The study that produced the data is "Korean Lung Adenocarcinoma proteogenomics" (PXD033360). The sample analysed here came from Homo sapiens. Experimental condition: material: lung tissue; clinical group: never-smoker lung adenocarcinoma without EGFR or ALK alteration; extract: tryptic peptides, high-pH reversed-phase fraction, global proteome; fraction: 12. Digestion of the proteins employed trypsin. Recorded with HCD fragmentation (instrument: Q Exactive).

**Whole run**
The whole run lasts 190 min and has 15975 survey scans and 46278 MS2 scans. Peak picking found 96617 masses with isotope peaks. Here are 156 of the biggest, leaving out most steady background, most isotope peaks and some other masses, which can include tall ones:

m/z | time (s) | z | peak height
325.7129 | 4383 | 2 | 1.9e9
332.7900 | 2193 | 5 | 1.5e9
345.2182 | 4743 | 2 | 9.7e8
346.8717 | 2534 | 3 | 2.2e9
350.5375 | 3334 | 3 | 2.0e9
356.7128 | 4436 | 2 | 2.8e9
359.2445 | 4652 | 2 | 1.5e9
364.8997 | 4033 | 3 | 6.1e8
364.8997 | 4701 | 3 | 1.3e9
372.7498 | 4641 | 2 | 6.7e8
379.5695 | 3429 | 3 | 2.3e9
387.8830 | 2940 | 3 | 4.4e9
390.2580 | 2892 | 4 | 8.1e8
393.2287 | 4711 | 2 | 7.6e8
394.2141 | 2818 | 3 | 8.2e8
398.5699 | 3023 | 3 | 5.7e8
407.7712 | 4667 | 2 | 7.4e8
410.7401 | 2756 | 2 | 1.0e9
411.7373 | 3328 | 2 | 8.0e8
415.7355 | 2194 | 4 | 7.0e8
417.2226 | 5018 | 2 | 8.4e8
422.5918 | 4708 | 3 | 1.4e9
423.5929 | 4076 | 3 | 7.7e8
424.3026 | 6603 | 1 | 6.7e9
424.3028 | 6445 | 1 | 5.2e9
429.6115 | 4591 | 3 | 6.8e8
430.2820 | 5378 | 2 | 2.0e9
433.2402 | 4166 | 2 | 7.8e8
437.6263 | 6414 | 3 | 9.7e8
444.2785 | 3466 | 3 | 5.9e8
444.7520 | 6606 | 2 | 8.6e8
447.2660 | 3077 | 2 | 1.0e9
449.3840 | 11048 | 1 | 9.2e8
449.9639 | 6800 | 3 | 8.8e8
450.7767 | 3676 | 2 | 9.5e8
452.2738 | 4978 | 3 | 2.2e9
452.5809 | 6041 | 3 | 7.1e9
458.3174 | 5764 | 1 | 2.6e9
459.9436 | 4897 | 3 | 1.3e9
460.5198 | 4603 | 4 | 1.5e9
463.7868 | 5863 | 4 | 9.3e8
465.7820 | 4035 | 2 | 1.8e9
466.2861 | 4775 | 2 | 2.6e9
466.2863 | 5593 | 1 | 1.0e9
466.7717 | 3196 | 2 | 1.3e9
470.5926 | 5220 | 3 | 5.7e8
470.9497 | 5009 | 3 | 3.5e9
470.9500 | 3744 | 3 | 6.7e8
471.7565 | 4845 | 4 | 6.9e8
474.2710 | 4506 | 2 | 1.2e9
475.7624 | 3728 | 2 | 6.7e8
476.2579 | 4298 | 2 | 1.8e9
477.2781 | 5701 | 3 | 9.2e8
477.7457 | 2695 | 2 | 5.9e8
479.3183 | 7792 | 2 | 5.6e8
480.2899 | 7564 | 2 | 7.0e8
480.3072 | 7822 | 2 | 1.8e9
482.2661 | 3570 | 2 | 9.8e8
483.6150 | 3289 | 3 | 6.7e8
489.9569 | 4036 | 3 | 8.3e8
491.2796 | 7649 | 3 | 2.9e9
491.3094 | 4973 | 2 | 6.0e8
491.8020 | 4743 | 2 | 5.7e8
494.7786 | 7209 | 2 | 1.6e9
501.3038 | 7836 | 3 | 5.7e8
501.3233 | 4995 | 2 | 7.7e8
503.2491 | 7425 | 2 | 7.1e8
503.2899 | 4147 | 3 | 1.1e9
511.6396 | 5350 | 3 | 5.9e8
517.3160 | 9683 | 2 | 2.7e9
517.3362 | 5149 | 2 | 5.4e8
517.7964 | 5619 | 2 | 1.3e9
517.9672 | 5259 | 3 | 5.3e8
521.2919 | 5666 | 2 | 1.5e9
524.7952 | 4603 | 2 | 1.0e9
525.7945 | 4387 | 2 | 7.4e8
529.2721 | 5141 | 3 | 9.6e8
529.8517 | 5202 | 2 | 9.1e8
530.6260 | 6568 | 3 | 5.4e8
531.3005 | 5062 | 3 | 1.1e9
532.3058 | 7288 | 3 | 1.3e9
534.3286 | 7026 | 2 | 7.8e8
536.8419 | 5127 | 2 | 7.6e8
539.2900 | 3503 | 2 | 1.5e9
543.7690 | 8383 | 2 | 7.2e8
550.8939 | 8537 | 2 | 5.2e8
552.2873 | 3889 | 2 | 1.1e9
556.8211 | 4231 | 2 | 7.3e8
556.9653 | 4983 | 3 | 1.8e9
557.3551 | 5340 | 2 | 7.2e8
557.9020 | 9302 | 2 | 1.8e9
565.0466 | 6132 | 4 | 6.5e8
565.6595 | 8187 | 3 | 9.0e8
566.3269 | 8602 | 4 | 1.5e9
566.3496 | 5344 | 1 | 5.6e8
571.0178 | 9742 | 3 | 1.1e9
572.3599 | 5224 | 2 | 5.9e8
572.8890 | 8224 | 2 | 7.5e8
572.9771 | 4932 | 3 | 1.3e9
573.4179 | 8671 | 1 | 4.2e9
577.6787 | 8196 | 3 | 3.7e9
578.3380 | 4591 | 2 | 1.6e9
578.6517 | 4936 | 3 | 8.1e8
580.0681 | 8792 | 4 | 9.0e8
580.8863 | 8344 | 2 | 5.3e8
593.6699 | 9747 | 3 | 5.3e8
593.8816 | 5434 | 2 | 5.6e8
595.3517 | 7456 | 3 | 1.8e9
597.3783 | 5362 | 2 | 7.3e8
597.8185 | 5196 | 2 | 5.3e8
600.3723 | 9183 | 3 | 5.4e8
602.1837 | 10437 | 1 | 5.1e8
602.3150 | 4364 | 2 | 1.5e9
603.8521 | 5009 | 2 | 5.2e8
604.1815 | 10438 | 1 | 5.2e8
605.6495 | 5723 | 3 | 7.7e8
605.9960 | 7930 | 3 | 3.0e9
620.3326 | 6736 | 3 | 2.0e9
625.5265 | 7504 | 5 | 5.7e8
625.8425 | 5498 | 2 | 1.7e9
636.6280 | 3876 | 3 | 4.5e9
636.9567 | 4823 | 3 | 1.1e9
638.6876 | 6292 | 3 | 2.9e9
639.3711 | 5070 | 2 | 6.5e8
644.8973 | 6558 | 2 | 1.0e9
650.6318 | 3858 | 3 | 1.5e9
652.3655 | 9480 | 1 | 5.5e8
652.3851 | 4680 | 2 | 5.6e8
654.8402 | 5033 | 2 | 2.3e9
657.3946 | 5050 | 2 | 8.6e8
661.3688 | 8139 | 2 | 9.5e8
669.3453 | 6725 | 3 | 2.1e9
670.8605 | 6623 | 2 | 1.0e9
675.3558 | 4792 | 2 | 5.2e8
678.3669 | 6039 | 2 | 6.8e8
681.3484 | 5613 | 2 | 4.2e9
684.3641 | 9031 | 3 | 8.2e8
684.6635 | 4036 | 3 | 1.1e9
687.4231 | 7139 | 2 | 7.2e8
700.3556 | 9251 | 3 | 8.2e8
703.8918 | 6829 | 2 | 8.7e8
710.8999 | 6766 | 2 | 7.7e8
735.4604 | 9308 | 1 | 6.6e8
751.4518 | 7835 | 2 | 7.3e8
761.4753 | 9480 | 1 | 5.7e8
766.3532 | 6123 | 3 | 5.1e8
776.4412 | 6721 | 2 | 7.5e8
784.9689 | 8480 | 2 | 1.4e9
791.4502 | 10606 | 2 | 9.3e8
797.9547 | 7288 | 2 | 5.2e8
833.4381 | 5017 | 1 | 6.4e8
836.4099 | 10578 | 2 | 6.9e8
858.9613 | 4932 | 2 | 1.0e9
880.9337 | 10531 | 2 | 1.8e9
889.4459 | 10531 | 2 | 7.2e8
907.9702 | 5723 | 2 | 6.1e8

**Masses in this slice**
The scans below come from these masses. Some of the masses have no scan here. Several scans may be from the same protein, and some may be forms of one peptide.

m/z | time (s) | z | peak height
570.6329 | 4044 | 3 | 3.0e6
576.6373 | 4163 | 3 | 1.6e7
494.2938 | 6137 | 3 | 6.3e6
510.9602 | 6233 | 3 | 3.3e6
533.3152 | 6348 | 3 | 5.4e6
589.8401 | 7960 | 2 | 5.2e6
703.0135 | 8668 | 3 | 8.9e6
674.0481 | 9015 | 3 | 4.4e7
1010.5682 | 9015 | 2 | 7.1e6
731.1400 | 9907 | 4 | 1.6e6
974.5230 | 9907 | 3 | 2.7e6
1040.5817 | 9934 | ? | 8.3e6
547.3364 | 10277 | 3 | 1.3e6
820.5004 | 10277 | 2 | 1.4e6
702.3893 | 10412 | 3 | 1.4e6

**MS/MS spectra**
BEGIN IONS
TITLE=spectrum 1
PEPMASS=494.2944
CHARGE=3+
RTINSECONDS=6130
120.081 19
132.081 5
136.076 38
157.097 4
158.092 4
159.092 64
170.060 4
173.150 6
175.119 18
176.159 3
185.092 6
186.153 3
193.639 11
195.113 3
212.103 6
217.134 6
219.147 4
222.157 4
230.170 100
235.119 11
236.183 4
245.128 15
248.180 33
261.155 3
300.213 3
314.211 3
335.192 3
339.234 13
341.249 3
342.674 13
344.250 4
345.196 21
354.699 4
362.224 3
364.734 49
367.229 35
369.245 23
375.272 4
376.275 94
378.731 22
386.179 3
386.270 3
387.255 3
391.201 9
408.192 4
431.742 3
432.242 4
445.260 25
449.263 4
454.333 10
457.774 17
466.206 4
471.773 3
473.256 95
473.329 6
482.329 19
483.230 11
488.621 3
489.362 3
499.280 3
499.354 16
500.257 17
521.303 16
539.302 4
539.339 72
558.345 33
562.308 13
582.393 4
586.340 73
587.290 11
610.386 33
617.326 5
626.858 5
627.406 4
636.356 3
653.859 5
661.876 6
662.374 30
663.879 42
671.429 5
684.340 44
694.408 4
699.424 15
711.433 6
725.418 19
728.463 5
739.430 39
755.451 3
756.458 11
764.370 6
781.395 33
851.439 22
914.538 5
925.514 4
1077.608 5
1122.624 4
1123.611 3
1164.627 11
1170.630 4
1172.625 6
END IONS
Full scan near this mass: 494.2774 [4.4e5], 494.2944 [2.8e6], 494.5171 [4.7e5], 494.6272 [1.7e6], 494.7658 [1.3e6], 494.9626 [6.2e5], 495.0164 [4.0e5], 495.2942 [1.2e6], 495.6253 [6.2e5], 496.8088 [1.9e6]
Peak assignments: 376.275 = y1, 539.339 = y2, 725.418 = y3, 386.270 = b1, 193.639 = b1(2+), 499.354 = b2, 314.211 = b3(2+), 756.458 = b4, 378.731 = b4(2+), 471.773 = b5(2+), 354.699 = y3-NH3(2+), 539.302 = y6-H2O(2+), 482.329 = b2-NH3, 610.386 = b3-NH3, 739.430 = b4-NH3, 925.514 = b5-NH3, 728.463 = a4, 488.621 = parent-NH3(3+), 136.076 = imm. Y, 159.092 = imm. W, 230.170 = tag ion
Potential peptides:
1) [TMT6plex]-RLQEWYK[TMT6plex] | 0.99
From: Histone acetyltransferase p300 (EP300, Q09472) (or a close relative)

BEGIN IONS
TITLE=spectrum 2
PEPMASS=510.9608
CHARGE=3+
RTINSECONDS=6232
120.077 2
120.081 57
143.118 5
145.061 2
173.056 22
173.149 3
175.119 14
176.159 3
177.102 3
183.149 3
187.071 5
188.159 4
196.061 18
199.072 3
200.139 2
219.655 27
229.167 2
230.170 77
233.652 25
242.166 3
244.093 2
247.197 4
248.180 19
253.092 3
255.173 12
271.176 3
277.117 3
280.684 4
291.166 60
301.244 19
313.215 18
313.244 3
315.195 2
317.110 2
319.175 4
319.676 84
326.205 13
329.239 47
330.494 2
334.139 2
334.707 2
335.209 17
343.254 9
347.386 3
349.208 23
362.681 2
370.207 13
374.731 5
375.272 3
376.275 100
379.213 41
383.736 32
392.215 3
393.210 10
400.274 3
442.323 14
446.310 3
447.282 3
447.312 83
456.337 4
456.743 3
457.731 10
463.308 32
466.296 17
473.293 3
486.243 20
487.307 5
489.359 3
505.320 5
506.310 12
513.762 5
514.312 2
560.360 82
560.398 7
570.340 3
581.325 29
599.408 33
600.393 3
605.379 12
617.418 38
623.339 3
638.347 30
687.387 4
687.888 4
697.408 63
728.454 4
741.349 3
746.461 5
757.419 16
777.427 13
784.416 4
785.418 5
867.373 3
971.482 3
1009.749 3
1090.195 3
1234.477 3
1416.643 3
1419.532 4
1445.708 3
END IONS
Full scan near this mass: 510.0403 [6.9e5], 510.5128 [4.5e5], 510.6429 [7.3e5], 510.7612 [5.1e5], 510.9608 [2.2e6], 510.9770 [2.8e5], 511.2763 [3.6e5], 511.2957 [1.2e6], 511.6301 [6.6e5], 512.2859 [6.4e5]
Peak assignments: 376.275 = y1, 447.312 = y2, 560.398 = y3, 617.418 = y4, 746.461 = y5, 329.239 = b1, 466.296 = b2, 233.652 = b2(2+), 581.325 = b3, 291.166 = b3(2+), 638.347 = b4, 319.676 = b4(2+), 785.418 = b5, 393.210 = b5(2+), 457.731 = b6(2+), 971.482 = b7, 486.243 = b7(2+), 599.408 = y4-H2O, 600.393 = y4-NH3, 728.454 = y5-H2O, 301.244 = a1, 757.419 = a5, 145.061 = internal-DG-CO, 173.056 = internal-DG, 187.071 = internal-EG, 253.092 = internal-HD, 277.117 = internal-FE, 334.139 = internal-GFE, 120.081 = imm. F, 230.170 = tag ion
Potential peptides:
1) [TMT6plex]-VHDGFEGLAK[TMT6plex] | 0.99
From: ATP-dependent 6-phosphofructokinase, liver type (PFKL, P17858) (or a close relative)

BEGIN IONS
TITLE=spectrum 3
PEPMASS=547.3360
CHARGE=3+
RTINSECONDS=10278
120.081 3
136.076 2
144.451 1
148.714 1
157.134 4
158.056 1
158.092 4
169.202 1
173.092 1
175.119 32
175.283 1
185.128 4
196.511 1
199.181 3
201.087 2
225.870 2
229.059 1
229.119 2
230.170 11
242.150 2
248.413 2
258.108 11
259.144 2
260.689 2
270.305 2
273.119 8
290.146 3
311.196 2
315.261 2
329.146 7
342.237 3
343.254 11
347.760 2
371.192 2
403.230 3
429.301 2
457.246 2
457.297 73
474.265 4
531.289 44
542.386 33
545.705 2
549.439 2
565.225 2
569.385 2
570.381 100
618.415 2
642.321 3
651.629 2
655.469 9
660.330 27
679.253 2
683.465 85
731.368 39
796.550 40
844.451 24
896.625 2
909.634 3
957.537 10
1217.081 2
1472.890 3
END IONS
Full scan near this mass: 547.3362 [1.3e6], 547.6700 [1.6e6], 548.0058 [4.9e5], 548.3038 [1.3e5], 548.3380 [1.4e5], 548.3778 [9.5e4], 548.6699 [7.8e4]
Peak assignments: 175.119 = y1, 290.146 = y2, 403.230 = y3, 474.265 = y4, 531.289 = y5, 660.330 = y6, 731.368 = y7, 844.451 = y8, 957.537 = y9, 343.254 = b1, 457.297 = b2, 570.381 = b3, 683.465 = b4, 796.550 = b5, 909.634 = b6, 158.092 = y1-NH3, 273.119 = y2-NH3, 642.321 = y6-H2O, 315.261 = a1, 429.301 = a2, 542.386 = a3, 655.469 = a4, 157.134 = internal-IA-CO, 173.092 = internal-AE-CO, 185.128 = internal-IA, 201.087 = internal-AE, 229.119 = internal-ID, 242.150 = internal-GAI, 258.108 = internal-AEG, 329.146 = internal-AEGA, 371.192 = internal-IAEG, 230.170 = tag ion
Potential peptides:
1) [TMT6plex]-LNIIIIAEGAIDR | 0.99
From: ATP-dependent 6-phosphofructokinase, liver type (PFKL, P17858)

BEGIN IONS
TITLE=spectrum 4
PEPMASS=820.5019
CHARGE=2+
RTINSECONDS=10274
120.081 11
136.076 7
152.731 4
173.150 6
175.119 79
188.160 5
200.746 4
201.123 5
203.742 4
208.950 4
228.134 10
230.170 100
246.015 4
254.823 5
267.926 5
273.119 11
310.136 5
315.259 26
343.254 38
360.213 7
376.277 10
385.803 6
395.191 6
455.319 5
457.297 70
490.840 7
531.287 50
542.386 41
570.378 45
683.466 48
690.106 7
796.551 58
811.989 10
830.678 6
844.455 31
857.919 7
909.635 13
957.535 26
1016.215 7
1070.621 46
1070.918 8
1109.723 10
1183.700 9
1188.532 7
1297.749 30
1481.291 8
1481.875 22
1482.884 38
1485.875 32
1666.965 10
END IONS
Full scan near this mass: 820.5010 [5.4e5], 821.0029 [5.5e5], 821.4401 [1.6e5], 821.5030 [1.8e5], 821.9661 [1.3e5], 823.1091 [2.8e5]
The same neutral mass as scan 3, at another charge and at about the same time. The peaks in common include scan 3's b3, b4, b5, b6, y1, y5, y8 and y9.
Peak assignments: 175.119 = y1, 531.287 = y5, 844.455 = y8, 957.535 = y9, 1070.621 = y10, 1183.700 = y11, 1297.749 = y12, 343.254 = b1, 457.297 = b2, 570.378 = b3, 683.466 = b4, 796.551 = b5, 909.635 = b6, 1109.723 = b8, 273.119 = y2-NH3, 315.259 = a1, 542.386 = a3, 811.989 = parent-NH3(2+), 228.134 = internal-NI, 230.170 = tag ion
Potential peptides:
1) [TMT6plex]-LNIIIIAEGAIDR | 0.99
From: ATP-dependent 6-phosphofructokinase, liver type (PFKL, P17858)

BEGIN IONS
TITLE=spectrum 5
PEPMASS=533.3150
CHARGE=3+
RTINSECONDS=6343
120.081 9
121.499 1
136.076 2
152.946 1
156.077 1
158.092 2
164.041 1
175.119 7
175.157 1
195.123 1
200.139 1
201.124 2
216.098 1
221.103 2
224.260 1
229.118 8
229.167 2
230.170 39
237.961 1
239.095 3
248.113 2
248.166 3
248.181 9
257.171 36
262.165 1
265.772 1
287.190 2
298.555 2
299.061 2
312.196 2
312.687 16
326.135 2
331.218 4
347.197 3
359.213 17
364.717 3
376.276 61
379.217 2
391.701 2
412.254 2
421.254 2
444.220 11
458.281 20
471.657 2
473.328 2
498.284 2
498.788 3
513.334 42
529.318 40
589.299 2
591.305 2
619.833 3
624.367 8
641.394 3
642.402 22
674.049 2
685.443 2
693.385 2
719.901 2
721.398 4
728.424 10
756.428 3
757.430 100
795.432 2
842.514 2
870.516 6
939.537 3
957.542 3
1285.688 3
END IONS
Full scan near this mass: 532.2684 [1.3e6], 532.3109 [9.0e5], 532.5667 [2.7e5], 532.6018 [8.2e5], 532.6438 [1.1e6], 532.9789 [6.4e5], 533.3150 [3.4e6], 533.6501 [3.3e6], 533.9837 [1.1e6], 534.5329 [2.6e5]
Peak assignments: 376.276 = y1, 513.334 = y2, 257.171 = y2(2+), 641.394 = y3, 728.424 = y4, 364.717 = y4(2+), 421.254 = y5(2+), 359.213 = b1, 458.281 = b2, 529.318 = b3, 642.402 = b4, 757.430 = b5, 870.516 = b6, 957.542 = b7, 624.367 = y3-NH3, 312.687 = y3-NH3(2+), 412.254 = y5-H2O(2+), 939.537 = b7-H2O, 331.218 = a1, 842.514 = a6, 201.124 = internal-LS, 216.098 = internal-SQ, 229.118 = internal-LD, 230.170 = tag ion
Potential peptides:
1) [TMT6plex]-EVALDLSQHK[TMT6plex] | 0.99
From: Sulfhydryl oxidase 1 (QSOX1, O00391)

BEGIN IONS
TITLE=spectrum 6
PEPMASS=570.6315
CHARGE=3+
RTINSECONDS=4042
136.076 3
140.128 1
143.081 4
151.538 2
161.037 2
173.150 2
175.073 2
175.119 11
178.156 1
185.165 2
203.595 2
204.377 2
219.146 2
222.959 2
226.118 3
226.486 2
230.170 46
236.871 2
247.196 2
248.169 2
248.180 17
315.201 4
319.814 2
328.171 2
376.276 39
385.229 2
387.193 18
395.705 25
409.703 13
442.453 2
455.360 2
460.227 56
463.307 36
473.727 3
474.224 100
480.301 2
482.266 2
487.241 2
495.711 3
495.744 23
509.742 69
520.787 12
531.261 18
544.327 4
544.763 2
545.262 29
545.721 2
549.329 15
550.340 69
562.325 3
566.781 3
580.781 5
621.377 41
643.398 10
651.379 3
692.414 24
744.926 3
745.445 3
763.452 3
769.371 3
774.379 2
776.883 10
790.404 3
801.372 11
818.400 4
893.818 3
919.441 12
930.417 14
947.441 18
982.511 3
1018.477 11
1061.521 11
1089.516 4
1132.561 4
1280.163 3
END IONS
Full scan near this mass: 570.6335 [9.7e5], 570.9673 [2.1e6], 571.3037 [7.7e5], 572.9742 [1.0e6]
Peak assignments: 376.276 = y1, 463.307 = y2, 550.340 = y3, 621.377 = y4, 692.414 = y5, 763.452 = y6, 328.171 = b4(2+), 818.400 = b5, 409.703 = b5(2+), 947.441 = b6, 474.224 = b6(2+), 1018.477 = b7, 509.742 = b7(2+), 1089.516 = b8, 545.262 = b8(2+), 580.781 = b9(2+), 745.445 = y6-H2O, 801.372 = b5-NH3, 930.417 = b6-NH3, 790.404 = a5, 919.441 = a6, 1061.521 = a8, 143.081 = internal-AA, 175.073 = internal-SS, 136.076 = imm. Y, 230.170 = tag ion
Potential peptides:
1) [TMT6plex]-RD[Dehydrated]DGYEAAASSK[TMT6plex] | 0.45
2) [TMT6plex]-RDD[Dehydrated]GYEAAASSK[TMT6plex] | 0.40
From: U4/U6.U5 tri-snRNP-associated protein 1 (SART1, O43290)

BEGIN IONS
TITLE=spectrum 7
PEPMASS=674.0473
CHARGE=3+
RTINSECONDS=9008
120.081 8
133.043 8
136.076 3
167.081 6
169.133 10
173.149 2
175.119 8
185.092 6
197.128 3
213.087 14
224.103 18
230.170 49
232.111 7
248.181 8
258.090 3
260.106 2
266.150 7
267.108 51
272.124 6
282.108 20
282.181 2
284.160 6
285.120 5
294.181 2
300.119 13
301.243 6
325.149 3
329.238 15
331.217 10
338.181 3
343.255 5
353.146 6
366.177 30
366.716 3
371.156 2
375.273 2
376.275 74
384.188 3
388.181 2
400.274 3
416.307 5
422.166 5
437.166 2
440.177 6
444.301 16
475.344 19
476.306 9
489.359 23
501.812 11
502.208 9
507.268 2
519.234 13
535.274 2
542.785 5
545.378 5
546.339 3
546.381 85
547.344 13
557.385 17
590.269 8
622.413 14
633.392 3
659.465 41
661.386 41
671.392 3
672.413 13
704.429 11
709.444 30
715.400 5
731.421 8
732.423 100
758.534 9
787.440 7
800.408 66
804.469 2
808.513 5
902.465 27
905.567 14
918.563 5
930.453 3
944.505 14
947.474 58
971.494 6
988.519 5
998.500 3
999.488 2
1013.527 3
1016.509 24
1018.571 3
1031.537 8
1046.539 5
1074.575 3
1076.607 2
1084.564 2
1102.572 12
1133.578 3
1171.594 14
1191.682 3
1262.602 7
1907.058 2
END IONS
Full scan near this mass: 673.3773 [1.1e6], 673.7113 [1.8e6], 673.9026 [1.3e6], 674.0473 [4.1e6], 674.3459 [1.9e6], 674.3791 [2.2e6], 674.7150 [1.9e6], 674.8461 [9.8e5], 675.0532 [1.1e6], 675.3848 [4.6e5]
Peak assignments: 376.275 = y1, 489.359 = y2, 546.381 = y3, 659.465 = y4, 758.534 = y5, 918.563 = y6, 329.238 = b1, 476.306 = b2, 547.344 = b3, 661.386 = b4, 732.423 = b5, 944.505 = b7, 1031.537 = b8, 1102.572 = b9, 1262.602 = b10, 715.400 = b5-NH3, 1013.527 = b8-H2O, 1084.564 = b9-H2O, 301.243 = a1, 633.392 = a4, 704.429 = a5, 1074.575 = a9, 282.108 = internal-PDS-H2O, 300.119 = internal-PDS, 371.156 = internal-APDS, 120.081 = imm. F, 133.043 = imm. C(cam), 230.170 = tag ion
Potential peptides:
1) [TMT6plex]-VFANAPDSAC[Carbamidomethyl]VIGLK[TMT6plex] | 0.99
From: ATP-dependent 6-phosphofructokinase, liver type (PFKL, P17858)

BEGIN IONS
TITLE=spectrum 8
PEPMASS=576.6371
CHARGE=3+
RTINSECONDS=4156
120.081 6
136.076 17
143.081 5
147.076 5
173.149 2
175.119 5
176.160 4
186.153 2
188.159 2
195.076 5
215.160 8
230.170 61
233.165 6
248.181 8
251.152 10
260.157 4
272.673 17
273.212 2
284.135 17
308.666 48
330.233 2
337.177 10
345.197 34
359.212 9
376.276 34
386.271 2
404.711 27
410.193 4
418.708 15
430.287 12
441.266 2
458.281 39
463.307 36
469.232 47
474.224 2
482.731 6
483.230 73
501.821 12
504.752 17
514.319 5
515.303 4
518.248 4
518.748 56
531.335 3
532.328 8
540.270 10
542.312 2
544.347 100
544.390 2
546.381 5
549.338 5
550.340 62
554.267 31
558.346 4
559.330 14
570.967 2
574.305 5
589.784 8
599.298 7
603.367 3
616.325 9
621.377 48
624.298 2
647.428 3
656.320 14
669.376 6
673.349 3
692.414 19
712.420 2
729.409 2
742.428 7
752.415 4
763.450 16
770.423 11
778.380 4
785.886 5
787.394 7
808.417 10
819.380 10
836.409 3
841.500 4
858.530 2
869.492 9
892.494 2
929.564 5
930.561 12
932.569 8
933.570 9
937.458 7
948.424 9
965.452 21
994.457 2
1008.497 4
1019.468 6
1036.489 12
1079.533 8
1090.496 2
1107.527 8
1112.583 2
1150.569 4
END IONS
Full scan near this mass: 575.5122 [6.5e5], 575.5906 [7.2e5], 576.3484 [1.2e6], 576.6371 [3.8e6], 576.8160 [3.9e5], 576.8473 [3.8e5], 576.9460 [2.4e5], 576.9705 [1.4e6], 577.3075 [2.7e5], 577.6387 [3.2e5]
Peak assignments: 376.276 = y1, 463.307 = y2, 550.340 = y3, 621.377 = y4, 692.414 = y5, 763.450 = y6, 892.494 = y7, 1112.583 = y9, 386.271 = b1, 251.152 = b2(2+), 616.325 = b3, 308.666 = b3(2+), 673.349 = b4, 337.177 = b4(2+), 836.409 = b5, 418.708 = b5(2+), 965.452 = b6, 483.230 = b6(2+), 1036.489 = b7, 518.748 = b7(2+), 1107.527 = b8, 554.267 = b8(2+), 589.784 = b9(2+), 532.328 = y3-H2O, 603.367 = y4-H2O, 599.298 = b3-NH3, 656.320 = b4-NH3, 819.380 = b5-NH3, 410.193 = b5-NH3(2+), 948.424 = b6-NH3, 474.224 = b6-H2O(2+), 1019.468 = b7-NH3, 1090.496 = b8-NH3, 624.298 = b10-H2O(2+), 808.417 = a5, 937.458 = a6, 1008.497 = a7, 1079.533 = a8, 143.081 = internal-AA, 136.076 = imm. Y, 230.170 = tag ion
Potential peptides:
1) [TMT6plex]-RDDGYEAAASSK[TMT6plex] | 0.99
From: U4/U6.U5 tri-snRNP-associated protein 1 (SART1, O43290)

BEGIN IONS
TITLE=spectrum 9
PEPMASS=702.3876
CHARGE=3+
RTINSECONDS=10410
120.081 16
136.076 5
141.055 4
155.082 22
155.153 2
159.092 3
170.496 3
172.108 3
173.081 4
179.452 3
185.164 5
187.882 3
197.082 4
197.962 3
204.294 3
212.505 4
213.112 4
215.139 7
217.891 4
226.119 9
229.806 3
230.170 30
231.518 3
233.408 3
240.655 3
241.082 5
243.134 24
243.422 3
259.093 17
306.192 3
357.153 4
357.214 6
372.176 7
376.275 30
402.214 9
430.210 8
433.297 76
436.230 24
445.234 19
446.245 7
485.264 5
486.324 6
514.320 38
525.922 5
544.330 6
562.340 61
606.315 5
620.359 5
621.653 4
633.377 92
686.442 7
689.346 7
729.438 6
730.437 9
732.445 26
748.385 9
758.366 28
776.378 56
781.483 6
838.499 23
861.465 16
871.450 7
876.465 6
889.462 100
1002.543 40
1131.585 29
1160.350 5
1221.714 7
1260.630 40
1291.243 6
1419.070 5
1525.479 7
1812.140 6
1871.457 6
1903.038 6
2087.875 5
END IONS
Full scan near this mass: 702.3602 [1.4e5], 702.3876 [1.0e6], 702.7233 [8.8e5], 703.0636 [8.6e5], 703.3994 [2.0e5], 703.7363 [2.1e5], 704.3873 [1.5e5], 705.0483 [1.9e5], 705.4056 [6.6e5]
Peak assignments: 376.275 = y1, 433.297 = y2, 562.340 = y3, 633.377 = y4, 732.445 = y5, 446.245 = b2, 689.346 = b4, 776.378 = b5, 889.462 = b6, 1002.543 = b7, 1131.585 = b8, 1260.630 = b9, 544.330 = y3-H2O, 758.366 = b5-H2O, 871.450 = b6-H2O, 748.385 = a5, 861.465 = a6, 215.139 = internal-LE-CO, 241.082 = internal-EE-H2O, 243.134 = internal-LE, 259.093 = internal-EE, 372.176 = internal-LEE, 485.264 = internal-LLEE, 159.092 = imm. W, 230.170 = tag ion
Potential peptides:
1) [TMT6plex]-SEWGSLLEELVAEGK[TMT6plex] | 0.99
From: ATP-dependent 6-phosphofructokinase, liver type (PFKL, P17858)

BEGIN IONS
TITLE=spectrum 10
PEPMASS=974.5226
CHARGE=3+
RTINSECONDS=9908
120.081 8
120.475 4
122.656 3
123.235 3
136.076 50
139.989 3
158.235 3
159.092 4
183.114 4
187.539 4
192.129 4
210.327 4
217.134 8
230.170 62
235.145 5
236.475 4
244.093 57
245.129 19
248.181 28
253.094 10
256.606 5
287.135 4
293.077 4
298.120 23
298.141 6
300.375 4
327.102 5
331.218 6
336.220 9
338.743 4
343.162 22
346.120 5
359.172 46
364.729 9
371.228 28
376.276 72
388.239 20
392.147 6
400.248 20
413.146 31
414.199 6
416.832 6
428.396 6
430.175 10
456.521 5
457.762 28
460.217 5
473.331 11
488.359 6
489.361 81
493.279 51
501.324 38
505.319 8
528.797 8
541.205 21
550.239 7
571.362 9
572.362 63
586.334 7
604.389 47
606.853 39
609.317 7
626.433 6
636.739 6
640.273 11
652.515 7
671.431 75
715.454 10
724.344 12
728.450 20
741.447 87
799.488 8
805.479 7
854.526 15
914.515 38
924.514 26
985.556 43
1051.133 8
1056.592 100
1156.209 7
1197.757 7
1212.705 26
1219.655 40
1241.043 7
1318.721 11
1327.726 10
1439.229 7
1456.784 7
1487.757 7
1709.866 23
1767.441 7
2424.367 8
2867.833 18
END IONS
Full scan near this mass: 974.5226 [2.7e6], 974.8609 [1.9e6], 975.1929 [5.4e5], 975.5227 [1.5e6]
Peak assignments: 376.276 = y1, 489.361 = y2, 604.389 = y3, 741.447 = y4, 371.228 = y4(2+), 854.526 = y5, 1212.705 = y8, 606.853 = y8(2+), 1327.726 = y9, 331.218 = b1, 388.239 = b2, 501.324 = b3, 572.362 = b4, 671.431 = b5, 728.450 = b6, 799.488 = b7, 914.515 = b8, 985.556 = b9, 1056.592 = b10, 1219.655 = b11, 1318.721 = b12, 1709.866 = b15, 473.331 = a3, 217.134 = internal-PF-CO, 244.093 = internal-GAD, 245.129 = internal-PF, 253.094 = internal-HD, 343.162 = internal-VGAD, 359.172 = internal-PFN, 392.147 = internal-FED, 609.317 = internal-PFNIH, 724.344 = internal-PFNIHD, 120.081 = imm. F, 136.076 = imm. Y, 230.170 = tag ion
Potential peptides:
1) [TMT6plex]-TGIAVGADAAYVFEDPFNIHDLK[TMT6plex] | 0.99
From: ATP-dependent 6-phosphofructokinase, liver type (PFKL, P17858)

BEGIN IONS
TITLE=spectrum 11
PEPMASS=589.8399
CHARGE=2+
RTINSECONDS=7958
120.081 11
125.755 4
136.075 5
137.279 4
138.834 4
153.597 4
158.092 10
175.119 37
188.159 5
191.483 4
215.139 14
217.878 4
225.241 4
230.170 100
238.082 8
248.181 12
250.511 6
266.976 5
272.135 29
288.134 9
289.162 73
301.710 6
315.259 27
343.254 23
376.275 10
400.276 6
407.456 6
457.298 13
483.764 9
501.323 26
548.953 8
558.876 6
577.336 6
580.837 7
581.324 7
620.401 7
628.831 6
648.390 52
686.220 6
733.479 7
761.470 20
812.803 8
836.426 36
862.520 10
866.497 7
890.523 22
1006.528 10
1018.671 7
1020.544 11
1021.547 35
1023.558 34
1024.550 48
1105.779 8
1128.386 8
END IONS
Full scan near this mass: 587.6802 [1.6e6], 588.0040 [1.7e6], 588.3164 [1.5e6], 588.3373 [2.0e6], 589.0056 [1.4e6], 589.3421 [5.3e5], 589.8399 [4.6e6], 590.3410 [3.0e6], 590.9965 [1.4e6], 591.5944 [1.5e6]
Peak assignments: 175.119 = y1, 289.162 = y2, 836.426 = y7, 343.254 = b1, 400.276 = b2, 501.323 = b3, 648.390 = b4, 761.470 = b5, 890.523 = b6, 158.092 = y1-NH3, 272.135 = y2-NH3, 315.259 = a1, 620.401 = a4, 733.479 = a5, 862.520 = a6, 580.837 = parent-H2O(2+), 581.324 = parent-NH3(2+), 120.081 = imm. F, 230.170 = tag ion
Potential peptides:
1) [TMT6plex]-LGTFLENR | 0.99
From: Histone acetyltransferase p300 (EP300, Q09472)

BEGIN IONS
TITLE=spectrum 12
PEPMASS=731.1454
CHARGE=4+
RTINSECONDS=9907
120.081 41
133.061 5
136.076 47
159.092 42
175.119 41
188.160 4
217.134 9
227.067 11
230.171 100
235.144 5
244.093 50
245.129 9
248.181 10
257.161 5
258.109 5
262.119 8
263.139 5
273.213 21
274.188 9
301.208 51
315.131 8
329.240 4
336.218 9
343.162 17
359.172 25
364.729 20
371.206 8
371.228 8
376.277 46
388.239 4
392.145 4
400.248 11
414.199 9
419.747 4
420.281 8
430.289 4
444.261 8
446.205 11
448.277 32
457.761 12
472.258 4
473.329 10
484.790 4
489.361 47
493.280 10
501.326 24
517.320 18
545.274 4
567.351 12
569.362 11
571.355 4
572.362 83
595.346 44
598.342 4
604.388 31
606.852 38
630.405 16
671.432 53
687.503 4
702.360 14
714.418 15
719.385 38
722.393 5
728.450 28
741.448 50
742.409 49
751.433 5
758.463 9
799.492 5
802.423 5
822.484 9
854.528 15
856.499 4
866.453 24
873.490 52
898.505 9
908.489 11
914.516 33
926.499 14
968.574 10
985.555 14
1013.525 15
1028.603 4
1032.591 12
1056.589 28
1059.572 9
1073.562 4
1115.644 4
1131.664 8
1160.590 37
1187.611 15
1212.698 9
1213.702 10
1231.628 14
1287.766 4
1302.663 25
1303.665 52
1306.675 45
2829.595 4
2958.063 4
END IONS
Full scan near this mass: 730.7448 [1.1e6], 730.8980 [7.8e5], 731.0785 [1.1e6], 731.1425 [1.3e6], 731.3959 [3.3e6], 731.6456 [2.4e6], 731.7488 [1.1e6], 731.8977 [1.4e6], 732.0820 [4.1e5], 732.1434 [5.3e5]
Same neutral mass as scan 10, in a different charge state and at about the same time. Recurring here: scan 10's y1, y2, y3, y4, y4(2+), y5, y8 and y8(2+).
Peak assignments: 376.277 = y1, 489.361 = y2, 604.388 = y3, 741.448 = y4, 371.228 = y4(2+), 854.528 = y5, 968.574 = y6, 484.790 = y6(2+), 1115.644 = y7, 1212.698 = y8, 606.852 = y8(2+), 802.423 = y11(2+), 388.239 = b2, 501.326 = b3, 572.362 = b4, 671.432 = b5, 728.450 = b6, 799.492 = b7, 914.516 = b8, 985.555 = b9, 1056.589 = b10, 598.342 = y8-NH3(2+), 473.329 = a3, 1028.603 = a10, 244.093 = internal-GAD, 258.109 = internal-ADA, 315.131 = internal-GADA, 343.162 = internal-VGAD, 359.172 = internal-PFN, 392.145 = internal-FED, 472.258 = internal-PFNI, 120.081 = imm. F, 136.076 = imm. Y, 230.171 = tag ion, 1213.702 = y8 13C
Potential peptides:
1) [TMT6plex]-TGIAVGADAAYVFEDPFNIHDLK[TMT6plex] | 0.90
From: ATP-dependent 6-phosphofructokinase, liver type (PFKL, P17858)

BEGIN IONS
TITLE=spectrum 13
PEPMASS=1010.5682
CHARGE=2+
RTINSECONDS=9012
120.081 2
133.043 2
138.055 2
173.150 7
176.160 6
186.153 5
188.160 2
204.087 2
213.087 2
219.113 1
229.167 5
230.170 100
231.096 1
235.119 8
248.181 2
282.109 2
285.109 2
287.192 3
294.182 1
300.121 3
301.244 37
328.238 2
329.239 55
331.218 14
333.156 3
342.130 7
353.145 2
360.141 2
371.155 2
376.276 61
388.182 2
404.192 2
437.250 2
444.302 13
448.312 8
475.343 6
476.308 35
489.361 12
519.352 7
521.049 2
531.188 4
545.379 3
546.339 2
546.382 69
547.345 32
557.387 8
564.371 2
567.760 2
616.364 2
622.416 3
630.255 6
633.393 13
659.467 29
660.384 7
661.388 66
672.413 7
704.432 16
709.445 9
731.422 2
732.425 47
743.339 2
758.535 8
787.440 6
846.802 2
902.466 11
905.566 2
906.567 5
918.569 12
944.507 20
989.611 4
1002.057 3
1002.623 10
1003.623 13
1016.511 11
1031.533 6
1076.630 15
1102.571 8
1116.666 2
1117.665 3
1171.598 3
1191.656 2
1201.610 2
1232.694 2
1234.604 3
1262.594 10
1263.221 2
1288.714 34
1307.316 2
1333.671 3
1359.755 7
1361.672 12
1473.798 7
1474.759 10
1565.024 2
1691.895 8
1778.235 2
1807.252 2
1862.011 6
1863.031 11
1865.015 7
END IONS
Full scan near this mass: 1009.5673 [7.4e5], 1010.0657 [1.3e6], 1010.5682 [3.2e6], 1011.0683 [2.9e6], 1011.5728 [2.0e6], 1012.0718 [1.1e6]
Same neutral mass as scan 7, at another charge and at about the same time. Shared peaks include scan 7's b9, b10, y1, y2, y3, y4, y5 and y6.
Peak assignments: 376.276 = y1, 489.361 = y2, 546.382 = y3, 659.467 = y4, 758.535 = y5, 918.569 = y6, 989.611 = y7, 1076.630 = y8, 1191.656 = y9, 1288.714 = y10, 1359.755 = y11, 1473.798 = y12, 1691.895 = y14, 329.239 = b1, 476.308 = b2, 547.345 = b3, 661.388 = b4, 732.425 = b5, 944.507 = b7, 1031.533 = b8, 1102.571 = b9, 1262.594 = b10, 1361.672 = b11, 1474.759 = b12, 301.244 = a1, 448.312 = a2, 519.352 = a3, 633.393 = a4, 704.432 = a5, 1234.604 = a10, 1333.671 = a11, 1002.057 = parent-NH3(2+), 213.087 = internal-PD, 219.113 = internal-FA, 282.109 = internal-PDS-H2O, 300.121 = internal-PDS, 333.156 = internal-FAN, 371.155 = internal-APDS, 404.192 = internal-FANA, 531.188 = internal-PDSAC[Carbamidomethyl], 630.255 = internal-PDSAC[Carbamidomethyl]V, 120.081 = imm. F, 133.043 = imm. C(cam), 230.170 = tag ion
Potential peptides:
1) [TMT6plex]-VFANAPDSAC[Carbamidomethyl]VIGLK[TMT6plex] | 0.99
From: ATP-dependent 6-phosphofructokinase, liver type (PFKL, P17858)

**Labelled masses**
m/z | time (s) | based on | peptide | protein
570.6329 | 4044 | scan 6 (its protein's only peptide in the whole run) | [TMT6plex]-RD[Dehydrated]DGYEAAASSK[TMT6plex] (site uncertain) | SART1 (rests on one peptide)
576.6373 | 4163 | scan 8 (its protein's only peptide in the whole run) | [TMT6plex]-RDDGYEAAASSK[TMT6plex] | SART1 (rests on one peptide)
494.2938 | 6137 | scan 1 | [TMT6plex]-RLQEWYK[TMT6plex] | EP300 (or a close relative)
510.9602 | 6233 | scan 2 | [TMT6plex]-VHDGFEGLAK[TMT6plex] | PFKL (or a close relative)
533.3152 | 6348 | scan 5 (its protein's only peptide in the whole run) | [TMT6plex]-EVALDLSQHK[TMT6plex] | QSOX1 (rests on one peptide)
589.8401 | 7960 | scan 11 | [TMT6plex]-LGTFLENR | EP300
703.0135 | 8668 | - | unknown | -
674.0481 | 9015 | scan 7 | [TMT6plex]-VFANAPDSAC[Carbamidomethyl]VIGLK[TMT6plex] | PFKL
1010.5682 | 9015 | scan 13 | [TMT6plex]-VFANAPDSAC[Carbamidomethyl]VIGLK[TMT6plex] | PFKL
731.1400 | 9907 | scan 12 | [TMT6plex]-TGIAVGADAAYVFEDPFNIHDLK[TMT6plex] | PFKL
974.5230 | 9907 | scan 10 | [TMT6plex]-TGIAVGADAAYVFEDPFNIHDLK[TMT6plex] | PFKL
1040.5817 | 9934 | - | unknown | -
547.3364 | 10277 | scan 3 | [TMT6plex]-LNIIIIAEGAIDR | PFKL
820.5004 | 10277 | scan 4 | [TMT6plex]-LNIIIIAEGAIDR | PFKL
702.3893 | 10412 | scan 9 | [TMT6plex]-SEWGSLLEELVAEGK[TMT6plex] | PFKL

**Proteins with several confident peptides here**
- Scans 1 and 11: 2 peptides of Histone acetyltransferase p300 (EP300, Q09472). These scans cover residues 1298-1305 and 1462-1468 of its 2414 residues. 1 of the peptides could also come from a close relative.
- Scans 2, 3, 4, 7, 9, 10, 12 and 13: 5 peptides of ATP-dependent 6-phosphofructokinase, liver type (PFKL, P17858). These scans cover residues 130-144, 257-269, 435-444, 583-605 and 699-713 of its 780 residues. 1 of the peptides could also come from a close relative.